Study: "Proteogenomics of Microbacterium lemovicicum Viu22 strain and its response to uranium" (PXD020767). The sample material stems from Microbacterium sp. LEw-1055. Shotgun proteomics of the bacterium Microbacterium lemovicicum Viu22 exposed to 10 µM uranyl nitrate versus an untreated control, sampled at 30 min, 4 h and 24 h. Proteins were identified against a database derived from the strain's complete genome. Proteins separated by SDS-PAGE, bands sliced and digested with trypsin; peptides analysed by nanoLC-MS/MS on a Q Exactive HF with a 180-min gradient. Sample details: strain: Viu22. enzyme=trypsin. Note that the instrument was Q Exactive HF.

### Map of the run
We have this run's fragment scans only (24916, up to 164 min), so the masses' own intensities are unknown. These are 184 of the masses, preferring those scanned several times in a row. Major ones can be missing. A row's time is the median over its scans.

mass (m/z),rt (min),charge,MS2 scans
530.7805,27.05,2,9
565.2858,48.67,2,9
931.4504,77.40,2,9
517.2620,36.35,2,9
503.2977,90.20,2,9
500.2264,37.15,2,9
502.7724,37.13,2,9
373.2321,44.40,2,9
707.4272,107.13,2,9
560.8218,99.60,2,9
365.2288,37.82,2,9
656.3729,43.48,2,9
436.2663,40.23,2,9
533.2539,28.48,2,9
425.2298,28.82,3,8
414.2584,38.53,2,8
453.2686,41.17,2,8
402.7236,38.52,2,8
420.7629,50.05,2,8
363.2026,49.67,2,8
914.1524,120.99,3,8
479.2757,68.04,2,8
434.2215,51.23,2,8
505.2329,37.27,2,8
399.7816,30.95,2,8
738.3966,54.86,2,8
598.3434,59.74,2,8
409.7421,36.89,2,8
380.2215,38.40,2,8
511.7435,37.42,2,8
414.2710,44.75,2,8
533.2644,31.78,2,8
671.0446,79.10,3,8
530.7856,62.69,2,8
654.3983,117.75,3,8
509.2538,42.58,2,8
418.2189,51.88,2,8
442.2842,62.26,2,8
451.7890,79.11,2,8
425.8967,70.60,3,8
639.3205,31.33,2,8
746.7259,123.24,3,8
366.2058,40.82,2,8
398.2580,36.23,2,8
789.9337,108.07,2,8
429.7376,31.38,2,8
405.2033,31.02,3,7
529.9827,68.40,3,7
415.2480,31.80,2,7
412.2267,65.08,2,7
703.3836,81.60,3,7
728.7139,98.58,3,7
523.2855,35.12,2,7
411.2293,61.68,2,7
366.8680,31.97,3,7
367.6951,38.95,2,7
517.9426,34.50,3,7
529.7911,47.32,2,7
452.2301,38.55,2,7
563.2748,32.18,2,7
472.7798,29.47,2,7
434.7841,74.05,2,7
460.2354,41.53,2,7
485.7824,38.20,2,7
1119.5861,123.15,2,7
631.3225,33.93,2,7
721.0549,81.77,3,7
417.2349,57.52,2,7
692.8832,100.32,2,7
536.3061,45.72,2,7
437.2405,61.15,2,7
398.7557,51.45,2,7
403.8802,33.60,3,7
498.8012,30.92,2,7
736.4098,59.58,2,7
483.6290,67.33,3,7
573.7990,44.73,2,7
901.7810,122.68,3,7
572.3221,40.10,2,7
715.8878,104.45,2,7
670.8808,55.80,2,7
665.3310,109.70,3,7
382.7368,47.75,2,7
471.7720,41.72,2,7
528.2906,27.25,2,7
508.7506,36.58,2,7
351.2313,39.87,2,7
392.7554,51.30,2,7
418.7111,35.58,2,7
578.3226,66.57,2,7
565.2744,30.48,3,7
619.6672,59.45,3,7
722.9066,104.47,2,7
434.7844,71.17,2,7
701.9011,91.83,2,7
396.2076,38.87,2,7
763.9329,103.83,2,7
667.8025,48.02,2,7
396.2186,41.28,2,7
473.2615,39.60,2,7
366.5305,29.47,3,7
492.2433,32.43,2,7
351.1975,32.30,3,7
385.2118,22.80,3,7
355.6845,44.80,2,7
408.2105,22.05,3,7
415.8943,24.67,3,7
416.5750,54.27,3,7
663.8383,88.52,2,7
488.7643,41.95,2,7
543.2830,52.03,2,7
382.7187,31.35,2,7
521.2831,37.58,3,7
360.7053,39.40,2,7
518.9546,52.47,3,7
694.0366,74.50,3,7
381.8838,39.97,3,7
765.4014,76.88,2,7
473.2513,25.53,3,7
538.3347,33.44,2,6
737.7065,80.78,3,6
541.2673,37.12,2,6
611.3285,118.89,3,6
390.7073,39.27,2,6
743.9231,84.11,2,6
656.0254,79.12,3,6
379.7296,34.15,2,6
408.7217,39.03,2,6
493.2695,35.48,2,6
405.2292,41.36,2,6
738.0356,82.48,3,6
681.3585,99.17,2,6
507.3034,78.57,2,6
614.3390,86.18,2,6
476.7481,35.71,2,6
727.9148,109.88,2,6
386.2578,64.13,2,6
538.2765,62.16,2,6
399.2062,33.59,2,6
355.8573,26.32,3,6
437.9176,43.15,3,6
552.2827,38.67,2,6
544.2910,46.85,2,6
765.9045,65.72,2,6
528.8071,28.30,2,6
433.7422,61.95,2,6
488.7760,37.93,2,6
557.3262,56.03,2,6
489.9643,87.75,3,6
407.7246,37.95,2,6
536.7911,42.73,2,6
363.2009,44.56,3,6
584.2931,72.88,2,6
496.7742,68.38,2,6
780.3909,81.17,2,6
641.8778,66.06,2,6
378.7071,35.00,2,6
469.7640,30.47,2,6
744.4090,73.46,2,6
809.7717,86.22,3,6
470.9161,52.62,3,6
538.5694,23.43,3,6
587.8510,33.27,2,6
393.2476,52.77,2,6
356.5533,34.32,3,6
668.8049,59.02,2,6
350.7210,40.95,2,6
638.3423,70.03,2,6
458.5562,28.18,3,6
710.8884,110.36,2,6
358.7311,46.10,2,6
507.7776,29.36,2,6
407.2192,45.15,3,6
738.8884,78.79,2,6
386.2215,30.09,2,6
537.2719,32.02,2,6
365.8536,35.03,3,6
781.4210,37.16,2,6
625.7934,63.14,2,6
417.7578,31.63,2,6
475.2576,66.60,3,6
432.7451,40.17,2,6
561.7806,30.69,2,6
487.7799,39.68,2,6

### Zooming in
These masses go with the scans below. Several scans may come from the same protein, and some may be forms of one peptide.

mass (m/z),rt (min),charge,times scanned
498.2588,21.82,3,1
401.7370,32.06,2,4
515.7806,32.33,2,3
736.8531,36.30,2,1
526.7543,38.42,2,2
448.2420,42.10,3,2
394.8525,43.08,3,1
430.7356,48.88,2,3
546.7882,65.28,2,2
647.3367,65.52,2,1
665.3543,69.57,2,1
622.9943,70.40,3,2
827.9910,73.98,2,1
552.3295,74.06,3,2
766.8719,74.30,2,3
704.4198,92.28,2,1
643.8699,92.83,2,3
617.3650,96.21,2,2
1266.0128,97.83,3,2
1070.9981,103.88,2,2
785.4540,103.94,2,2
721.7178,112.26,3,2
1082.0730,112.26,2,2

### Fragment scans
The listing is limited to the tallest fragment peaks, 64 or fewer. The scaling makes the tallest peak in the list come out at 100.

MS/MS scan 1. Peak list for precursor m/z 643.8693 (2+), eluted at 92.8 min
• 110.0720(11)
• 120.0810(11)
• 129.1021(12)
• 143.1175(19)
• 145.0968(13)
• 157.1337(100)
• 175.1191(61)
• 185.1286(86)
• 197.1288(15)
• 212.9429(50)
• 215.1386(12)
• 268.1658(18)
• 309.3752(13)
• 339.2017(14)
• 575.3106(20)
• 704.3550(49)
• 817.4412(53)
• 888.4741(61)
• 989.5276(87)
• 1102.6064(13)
Peptide call: ALITALEEVTAR (confident, 99%)
Peak identities: a2+ (157.1337) | y1+ (175.1191) | b2+ (185.1286) | internal IT-H2O (197.1288) | internal IT (215.1386) | y5+ (575.3106) | y6+ (704.3550) | y7+ (817.4412) | y8+ (888.4741) | y9+ (989.5276) | y10+ (1102.6064)

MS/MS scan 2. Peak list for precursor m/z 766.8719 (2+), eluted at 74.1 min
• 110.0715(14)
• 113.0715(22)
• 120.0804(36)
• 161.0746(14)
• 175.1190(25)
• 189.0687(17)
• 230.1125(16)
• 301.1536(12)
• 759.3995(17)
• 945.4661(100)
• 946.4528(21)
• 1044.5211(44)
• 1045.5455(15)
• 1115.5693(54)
Peptide call: GMTQAVGEAEEIAAR (probable, 90%)
Peak identities: a2+ (161.0746) | y1+ (175.1190) | b2+ (189.0687) | internal TQ (230.1125) | y7+ (759.3995) | y9+ (945.4661) | y11+ (1115.5693)

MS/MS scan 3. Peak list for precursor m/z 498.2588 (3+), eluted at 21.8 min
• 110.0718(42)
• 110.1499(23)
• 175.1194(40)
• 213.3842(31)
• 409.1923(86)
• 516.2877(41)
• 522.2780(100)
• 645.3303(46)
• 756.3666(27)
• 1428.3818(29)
Peptide call: HRDLPTQENNIR (probable, 90%)
Peak identities: imm(H) (110.0718) | y1+ (175.1194) | b3+ (409.1923) | y4+ (516.2877) | b4+ (522.2780) | y5+ (645.3303) | y6-NH3+ (756.3666)

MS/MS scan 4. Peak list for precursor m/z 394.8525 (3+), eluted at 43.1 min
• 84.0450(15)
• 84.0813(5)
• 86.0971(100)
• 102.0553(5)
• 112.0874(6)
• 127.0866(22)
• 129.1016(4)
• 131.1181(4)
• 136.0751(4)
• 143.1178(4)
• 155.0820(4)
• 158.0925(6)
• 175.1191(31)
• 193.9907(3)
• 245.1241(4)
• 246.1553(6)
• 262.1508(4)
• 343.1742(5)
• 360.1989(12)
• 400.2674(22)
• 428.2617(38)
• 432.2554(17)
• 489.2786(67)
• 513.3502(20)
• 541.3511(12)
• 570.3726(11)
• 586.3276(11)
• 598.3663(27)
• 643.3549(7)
Peptide call: unidentified
Several fragments fit a peptide of similar m/z: RLSALGPGGLSR (3+, m/z 395.23): y1+ (175.1191) | y2+ (262.1508) | b4+ (428.2617) | y4+ (432.2554) | y5+ (489.2786) | y6+ (586.3276) | b6+ (598.3663) | y7+ (643.3549)

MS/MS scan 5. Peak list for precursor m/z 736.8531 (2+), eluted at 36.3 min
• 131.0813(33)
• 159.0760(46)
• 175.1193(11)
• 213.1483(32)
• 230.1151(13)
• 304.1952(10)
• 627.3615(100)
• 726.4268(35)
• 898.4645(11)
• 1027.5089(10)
Peptide call: SAATDEGDVPGQVAR (confident, 99%)
Peak identities: a2+ (131.0813) | b2+ (159.0760) | y1+ (175.1193) | b3+ (230.1151) | y6+ (627.3615) | y7+ (726.4268) | y9+ (898.4645) | y10+ (1027.5089)

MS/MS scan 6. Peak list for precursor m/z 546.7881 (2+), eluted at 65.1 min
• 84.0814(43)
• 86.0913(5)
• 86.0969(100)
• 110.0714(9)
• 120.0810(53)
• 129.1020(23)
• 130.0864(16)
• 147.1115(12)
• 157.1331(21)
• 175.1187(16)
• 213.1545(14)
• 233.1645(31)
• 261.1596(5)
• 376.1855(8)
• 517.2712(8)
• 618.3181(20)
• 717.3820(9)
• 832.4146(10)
Peptide call: LFDVTGGEVR (confident, 99%)
Peak identities: imm(L/I) (86.0969) | imm(F) (120.0810) | y1+ (175.1187) | a2+ (233.1645) | b2+ (261.1596) | b3+ (376.1855) | y5+ (517.2712) | y6+ (618.3181) | y7+ (717.3820) | y8+ (832.4146)

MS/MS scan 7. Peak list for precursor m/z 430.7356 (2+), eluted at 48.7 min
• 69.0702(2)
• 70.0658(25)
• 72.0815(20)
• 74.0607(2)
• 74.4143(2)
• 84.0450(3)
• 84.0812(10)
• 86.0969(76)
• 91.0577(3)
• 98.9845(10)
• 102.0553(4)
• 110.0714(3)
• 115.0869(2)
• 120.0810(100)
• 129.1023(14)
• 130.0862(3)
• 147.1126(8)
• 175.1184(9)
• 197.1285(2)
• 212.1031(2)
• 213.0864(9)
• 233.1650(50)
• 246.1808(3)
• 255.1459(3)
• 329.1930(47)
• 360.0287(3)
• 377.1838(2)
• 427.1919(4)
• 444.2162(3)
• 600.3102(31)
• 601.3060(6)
Peptide call: FIGVDGPR (probable, 90%)
Peak identities: imm(P) (70.0658) | imm(V) (72.0815) | imm(L/I) (86.0969) | imm(F) (120.0810) | y1+ (175.1184) | a2+ (233.1650) | y2-NH3+ (255.1459) | y3+ (329.1930) | y4-NH3+ (427.1919) | y4+ (444.2162) | y6+ (600.3102)

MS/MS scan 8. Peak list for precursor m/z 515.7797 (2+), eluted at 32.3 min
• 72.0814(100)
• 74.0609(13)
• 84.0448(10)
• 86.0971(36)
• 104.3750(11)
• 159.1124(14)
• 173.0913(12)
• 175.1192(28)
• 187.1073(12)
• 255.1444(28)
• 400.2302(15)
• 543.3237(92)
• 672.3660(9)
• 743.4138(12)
Peptide call: VSTAEPALSR (confident, 99%)
Peak identities: imm(V) (72.0814) | imm(T) (74.0609) | imm(E-H2O) (84.0448) | imm(L/I) (86.0971) | a2+ (159.1124) | internal TA (173.0913) | y1+ (175.1192) | b2+ (187.1073) | y5+ (543.3237) | y6+ (672.3660)

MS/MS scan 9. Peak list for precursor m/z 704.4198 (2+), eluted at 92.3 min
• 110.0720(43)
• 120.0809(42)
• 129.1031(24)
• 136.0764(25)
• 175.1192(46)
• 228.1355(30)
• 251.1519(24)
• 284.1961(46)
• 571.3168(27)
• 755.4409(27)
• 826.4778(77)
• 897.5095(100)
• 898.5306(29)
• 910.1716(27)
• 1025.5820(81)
Peptide call: LGLVQAALAPEIGR (confident, 99%)
Peak identities: y1+ (175.1192) | internal VQ (228.1355) | b3+ (284.1961) | y5+ (571.3168) | y7+ (755.4409) | y8+ (826.4778) | y9+ (897.5095) | y10+ (1025.5820)

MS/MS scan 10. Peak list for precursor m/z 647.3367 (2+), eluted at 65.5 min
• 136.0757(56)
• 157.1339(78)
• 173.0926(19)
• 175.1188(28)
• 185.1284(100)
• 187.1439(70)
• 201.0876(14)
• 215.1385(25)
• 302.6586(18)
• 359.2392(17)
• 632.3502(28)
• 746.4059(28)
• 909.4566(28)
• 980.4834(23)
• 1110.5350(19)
Peptide call: LAEAYNC(cam)LAIR (confident, 99%)
Peak identities: imm(Y) (136.0757) | a2+ (157.1339) | internal AE-CO (173.0926) | y1+ (175.1188) | b2+ (185.1284) | internal AE (201.0876) | y3+ (359.2392) | y5+ (632.3502) | y6+ (746.4059) | y7+ (909.4566) | y8+ (980.4834)

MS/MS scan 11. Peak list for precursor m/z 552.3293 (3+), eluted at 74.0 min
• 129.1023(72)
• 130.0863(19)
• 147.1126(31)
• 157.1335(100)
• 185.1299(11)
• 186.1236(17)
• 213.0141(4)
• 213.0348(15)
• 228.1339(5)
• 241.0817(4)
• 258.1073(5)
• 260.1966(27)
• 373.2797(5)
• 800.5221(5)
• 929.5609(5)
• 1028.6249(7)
Peptide call: ALQEGKVESLNLIIK (confident, 99%)
Peak identities: y1-H2O+ (129.1023) | y1-NH3+ (130.0863) | y1+ (147.1126) | a2+ (157.1335) | b2+ (185.1299) | internal GK (186.1236) | internal LN (228.1339) | internal QE (258.1073) | y2+ (260.1966) | y3+ (373.2797) | y7+ (800.5221) | y8+ (929.5609) | y9+ (1028.6249)

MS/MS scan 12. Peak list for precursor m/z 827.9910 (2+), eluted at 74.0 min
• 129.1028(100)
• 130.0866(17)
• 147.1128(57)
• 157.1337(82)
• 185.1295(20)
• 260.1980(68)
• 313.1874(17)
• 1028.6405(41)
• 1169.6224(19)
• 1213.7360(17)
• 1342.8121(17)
Same neutral mass as scan 11, in a different charge state and at about the same time. Shared peaks include scan 11's b2+, y1+, y2+ and y9+.
Peptide call: ALQEGKVESLNLIIK (confident, 99%)
Peak identities: y1-H2O+ (129.1028) | y1-NH3+ (130.0866) | y1+ (147.1128) | a2+ (157.1337) | b2+ (185.1295) | y2+ (260.1980) | b3+ (313.1874) | y9+ (1028.6405) | b11+ (1169.6224) | y12+ (1342.8121)

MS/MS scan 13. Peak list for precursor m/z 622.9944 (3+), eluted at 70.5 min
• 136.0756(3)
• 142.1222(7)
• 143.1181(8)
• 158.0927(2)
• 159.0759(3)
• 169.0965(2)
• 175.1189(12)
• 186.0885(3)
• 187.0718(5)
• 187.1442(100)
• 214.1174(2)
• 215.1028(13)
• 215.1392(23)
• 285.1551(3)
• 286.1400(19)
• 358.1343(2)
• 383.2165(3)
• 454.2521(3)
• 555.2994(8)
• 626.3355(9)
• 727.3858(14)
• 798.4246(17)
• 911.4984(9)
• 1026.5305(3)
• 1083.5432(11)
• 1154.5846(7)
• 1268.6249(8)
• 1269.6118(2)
Peptide call: TIVDAVNAGDLATATAAHR (confident, 99%)
Peak identities: y1-NH3+ (158.0927) | internal DA-CO (159.0759) | y1+ (175.1189) | internal NA (186.0885) | internal DA (187.0718) | a2+ (187.1442) | internal VN (214.1174) | internal VD (215.1028) | b2+ (215.1392) | internal AVN (285.1551) | internal VDA (286.1400) | internal NAGD (358.1343) | y3+ (383.2165) | y4+ (454.2521) | y5+ (555.2994) | y6+ (626.3355) | y7+ (727.3858) | y8+ (798.4246) | y9+ (911.4984) | y10+ (1026.5305) | y11+ (1083.5432) | y12+ (1154.5846) | y13+ (1268.6249)

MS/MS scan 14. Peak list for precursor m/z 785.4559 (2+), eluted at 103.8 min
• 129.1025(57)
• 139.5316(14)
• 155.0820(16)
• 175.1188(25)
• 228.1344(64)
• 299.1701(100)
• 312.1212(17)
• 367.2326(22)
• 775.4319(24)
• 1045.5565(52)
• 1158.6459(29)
Peptide call: LNALLNGVTDIVTAR (probable, 90%)
Peak identities: y1+ (175.1188) | b2+ (228.1344) | b3+ (299.1701) | y7+ (775.4319) | y10+ (1045.5565) | y11+ (1158.6459)

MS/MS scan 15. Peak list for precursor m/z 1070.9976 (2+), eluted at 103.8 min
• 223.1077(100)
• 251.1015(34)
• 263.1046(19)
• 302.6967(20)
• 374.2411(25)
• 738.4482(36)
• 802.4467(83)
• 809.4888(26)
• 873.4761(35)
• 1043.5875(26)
Peptide call: SYGTFDDTFYAAPM(ox)LANLK (possible, 60%); or other (possible, 40%)
Peak identities: a2+ (223.1077) | b2+ (251.1015) | internal FD (263.1046) | y3+ (374.2411) | y7-CH4SO+ (738.4482) | y7+ (802.4467) | y8-CH4SO+ (809.4888) | y8+ (873.4761) | y10-CH4SO+ (1043.5875)

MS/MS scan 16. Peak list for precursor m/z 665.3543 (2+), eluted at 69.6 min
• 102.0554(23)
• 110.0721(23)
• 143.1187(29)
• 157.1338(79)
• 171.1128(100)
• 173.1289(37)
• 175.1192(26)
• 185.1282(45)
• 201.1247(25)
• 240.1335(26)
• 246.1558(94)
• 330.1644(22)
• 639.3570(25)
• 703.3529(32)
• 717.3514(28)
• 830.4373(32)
Peptide call: VASIELQDIDAR (probable, 90%)
Peak identities: imm(E) (102.0554) | a2+ (143.1187) | b2+ (171.1128) | internal SI-CO (173.1289) | y1+ (175.1192) | internal SI (201.1247) | b3-H2O+ (240.1335) | y2+ (246.1558) | internal SIE (330.1644) | y6+ (717.3514) | y7+ (830.4373)

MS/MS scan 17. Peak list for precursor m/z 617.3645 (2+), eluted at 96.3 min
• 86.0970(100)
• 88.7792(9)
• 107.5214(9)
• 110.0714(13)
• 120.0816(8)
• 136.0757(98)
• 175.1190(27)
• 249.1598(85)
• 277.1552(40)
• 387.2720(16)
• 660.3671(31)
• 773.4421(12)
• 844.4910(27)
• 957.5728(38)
Peptide call: YILALTGDLVR (confident, 99%)
Peak identities: imm(L/I) (86.0970) | imm(Y) (136.0757) | y1+ (175.1190) | a2+ (249.1598) | b2+ (277.1552) | y3+ (387.2720) | y6+ (660.3671) | y8+ (844.4910) | y9+ (957.5728)

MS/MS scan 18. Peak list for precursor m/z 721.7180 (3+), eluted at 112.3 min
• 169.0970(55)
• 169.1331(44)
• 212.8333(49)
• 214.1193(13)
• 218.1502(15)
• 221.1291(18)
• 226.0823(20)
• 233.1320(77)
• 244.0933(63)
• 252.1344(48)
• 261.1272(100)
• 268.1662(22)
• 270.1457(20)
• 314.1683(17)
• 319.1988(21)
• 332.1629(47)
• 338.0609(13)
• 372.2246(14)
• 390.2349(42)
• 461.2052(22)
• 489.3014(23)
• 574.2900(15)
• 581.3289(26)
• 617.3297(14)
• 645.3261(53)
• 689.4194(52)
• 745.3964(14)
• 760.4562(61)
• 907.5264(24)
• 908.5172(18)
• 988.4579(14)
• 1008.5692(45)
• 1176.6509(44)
Peptide call: M(ox)LAELAVNEPATFASLVATAK (confident, 99%)
Peak identities: internal PA (169.0970) | internal VN (214.1193) | y2+ (218.1502) | internal NE-H2O (226.0823) | a2+ (233.1320) | internal NE (244.0933) | internal PAT-H2O (252.1344) | b2+ (261.1272) | b3-CH4SO+ (268.1662) | internal PAT (270.1457) | internal LAE (314.1683) | y3+ (319.1988) | b3+ (332.1629) | y4-H2O+ (372.2246) | y4+ (390.2349) | b4+ (461.2052) | y5+ (489.3014) | b5+ (574.2900) | b6-CH4SO+ (581.3289) | a6+ (617.3297) | b6+ (645.3261) | y7+ (689.4194) | y8+ (760.4562) | y9+ (907.5264) | y10+ (1008.5692) | y12+ (1176.6509)

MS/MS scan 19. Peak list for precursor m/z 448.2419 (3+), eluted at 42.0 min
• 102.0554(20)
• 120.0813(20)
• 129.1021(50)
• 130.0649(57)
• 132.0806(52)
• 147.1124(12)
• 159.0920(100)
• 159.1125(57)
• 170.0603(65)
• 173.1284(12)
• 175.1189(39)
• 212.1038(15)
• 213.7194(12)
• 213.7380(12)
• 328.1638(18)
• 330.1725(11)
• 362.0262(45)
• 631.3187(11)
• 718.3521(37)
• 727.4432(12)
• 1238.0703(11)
Peptide call: none found

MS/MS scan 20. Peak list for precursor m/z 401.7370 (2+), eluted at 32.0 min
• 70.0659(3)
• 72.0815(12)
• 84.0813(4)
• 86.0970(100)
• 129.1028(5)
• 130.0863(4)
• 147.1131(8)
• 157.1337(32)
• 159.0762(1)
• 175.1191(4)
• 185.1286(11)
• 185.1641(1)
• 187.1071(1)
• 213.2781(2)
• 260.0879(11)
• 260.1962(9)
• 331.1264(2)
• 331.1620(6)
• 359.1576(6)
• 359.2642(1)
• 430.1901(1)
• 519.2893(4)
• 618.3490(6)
Peptide call: LASGDVIK (probable, 95%)
Protein: CarD family transcriptional regulator (NMQ05_13695, A0ACD4B3E5, Microbacterium maritypicum)
Peak identities: imm(V) (72.0815) | imm(K-NH3) (84.0813) | imm(L/I) (86.0970) | y1-H2O+ (129.1028) | y1-NH3+ (130.0863) | y1+ (147.1131) | a2+ (157.1337) | internal AS (159.0762) | b2+ (185.1286) | internal SGD (260.0879) | y2+ (260.1962) | internal ASGD (331.1264) | internal SGDV (359.1576) | y3+ (359.2642) | y6+ (618.3490)

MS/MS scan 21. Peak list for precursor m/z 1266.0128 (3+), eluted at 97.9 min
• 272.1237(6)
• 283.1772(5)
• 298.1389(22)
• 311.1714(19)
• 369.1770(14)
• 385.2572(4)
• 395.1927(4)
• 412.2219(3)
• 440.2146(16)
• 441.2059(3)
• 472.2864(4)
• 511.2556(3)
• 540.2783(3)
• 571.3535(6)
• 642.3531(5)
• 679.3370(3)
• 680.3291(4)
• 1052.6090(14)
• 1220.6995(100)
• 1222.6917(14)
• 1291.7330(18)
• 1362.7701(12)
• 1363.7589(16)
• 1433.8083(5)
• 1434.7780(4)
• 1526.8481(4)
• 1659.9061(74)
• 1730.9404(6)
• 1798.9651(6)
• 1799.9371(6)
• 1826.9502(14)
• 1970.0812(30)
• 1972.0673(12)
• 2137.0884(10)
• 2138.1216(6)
Peptide call: IRKEDVLTAAEAASAAASAPAAAPEAAAPAPAALEVSPLR (probable, 90%)
Peak identities: internal AAE (272.1237) | internal APE (298.1389) | internal APAA (311.1714) | internal AAPE (369.1770) | y3+ (385.2572) | internal PEAAA (440.2146) | y4+ (472.2864) | y5+ (571.3535) | b5+ (642.3531) | y10+ (1052.6090) | y12+ (1220.6995) | y13+ (1291.7330) | y14+ (1362.7701) | y15+ (1433.8083) | y17+ (1659.9061) | y18+ (1730.9404) | a19+ (1798.9651) | b19+ (1826.9502) | y21+ (1970.0812)

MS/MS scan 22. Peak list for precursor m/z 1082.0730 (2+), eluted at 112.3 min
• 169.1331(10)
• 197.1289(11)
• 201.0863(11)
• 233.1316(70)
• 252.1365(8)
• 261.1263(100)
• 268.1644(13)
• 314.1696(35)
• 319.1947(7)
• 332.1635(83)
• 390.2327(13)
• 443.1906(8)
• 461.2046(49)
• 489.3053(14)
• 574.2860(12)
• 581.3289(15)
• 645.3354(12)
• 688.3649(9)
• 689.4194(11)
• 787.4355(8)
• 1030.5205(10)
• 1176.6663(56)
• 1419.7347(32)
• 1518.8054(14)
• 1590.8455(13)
Same neutral mass as scan 18, in a different charge state and at about the same time. The peaks in common include that scan's b4+, b5+, b6+, y3+, y4+, y5+, y7+ and y12+.
Peptide call: M(ox)LAELAVNEPATFASLVATAK (confident, 99%)
Peak identities: b2-CH4SO+ (197.1289) | internal AE (201.0863) | a2+ (233.1316) | b2+ (261.1263) | b3-CH4SO+ (268.1644) | internal LAE (314.1696) | y3+ (319.1947) | b3+ (332.1635) | y4+ (390.2327) | b4-H2O+ (443.1906) | b4+ (461.2046) | y5+ (489.3053) | b5+ (574.2860) | b6-CH4SO+ (581.3289) | b6+ (645.3354) | y7+ (689.4194) | y12+ (1176.6663) | y14+ (1419.7347) | y15+ (1518.8054)

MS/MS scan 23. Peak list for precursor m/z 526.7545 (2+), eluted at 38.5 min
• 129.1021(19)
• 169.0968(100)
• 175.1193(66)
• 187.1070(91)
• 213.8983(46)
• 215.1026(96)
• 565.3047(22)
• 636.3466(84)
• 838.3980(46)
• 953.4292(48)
Peptide call: VDSDANYLR (confident, 99%)
Peak identities: y1+ (175.1193) | a2+ (187.1070) | b2+ (215.1026) | y4+ (565.3047) | y5+ (636.3466) | y7+ (838.3980) | y8+ (953.4292)

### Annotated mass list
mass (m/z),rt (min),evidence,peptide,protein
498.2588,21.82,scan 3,HRDLPTQENNIR,-
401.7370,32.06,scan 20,LASGDVIK,CarD family transcriptional regulator (A0ACD4B3E5)
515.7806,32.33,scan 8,VSTAEPALSR,-
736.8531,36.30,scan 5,SAATDEGDVPGQVAR,-
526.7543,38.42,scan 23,VDSDANYLR,-
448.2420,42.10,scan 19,unknown,-
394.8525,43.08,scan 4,unknown,-
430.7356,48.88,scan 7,FIGVDGPR,-
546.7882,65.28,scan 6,LFDVTGGEVR,-
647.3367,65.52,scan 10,LAEAYNC(cam)LAIR,-
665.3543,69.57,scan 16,VASIELQDIDAR,-
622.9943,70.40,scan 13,TIVDAVNAGDLATATAAHR,-
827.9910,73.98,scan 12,ALQEGKVESLNLIIK,-
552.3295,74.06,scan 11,ALQEGKVESLNLIIK,-
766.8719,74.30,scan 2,GMTQAVGEAEEIAAR,-
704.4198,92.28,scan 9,LGLVQAALAPEIGR,-
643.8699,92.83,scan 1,ALITALEEVTAR,-
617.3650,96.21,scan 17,YILALTGDLVR,-
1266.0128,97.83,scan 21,IRKEDVLTAAEAASAAASAPAAAPEAAAPAPAALEVSPLR,-
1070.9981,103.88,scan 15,SYGTFDDTFYAAPM(ox)LANLK (uncertain),-
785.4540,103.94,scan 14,LNALLNGVTDIVTAR,-
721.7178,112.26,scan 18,M(ox)LAELAVNEPATFASLVATAK,-
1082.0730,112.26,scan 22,M(ox)LAELAVNEPATFASLVATAK,-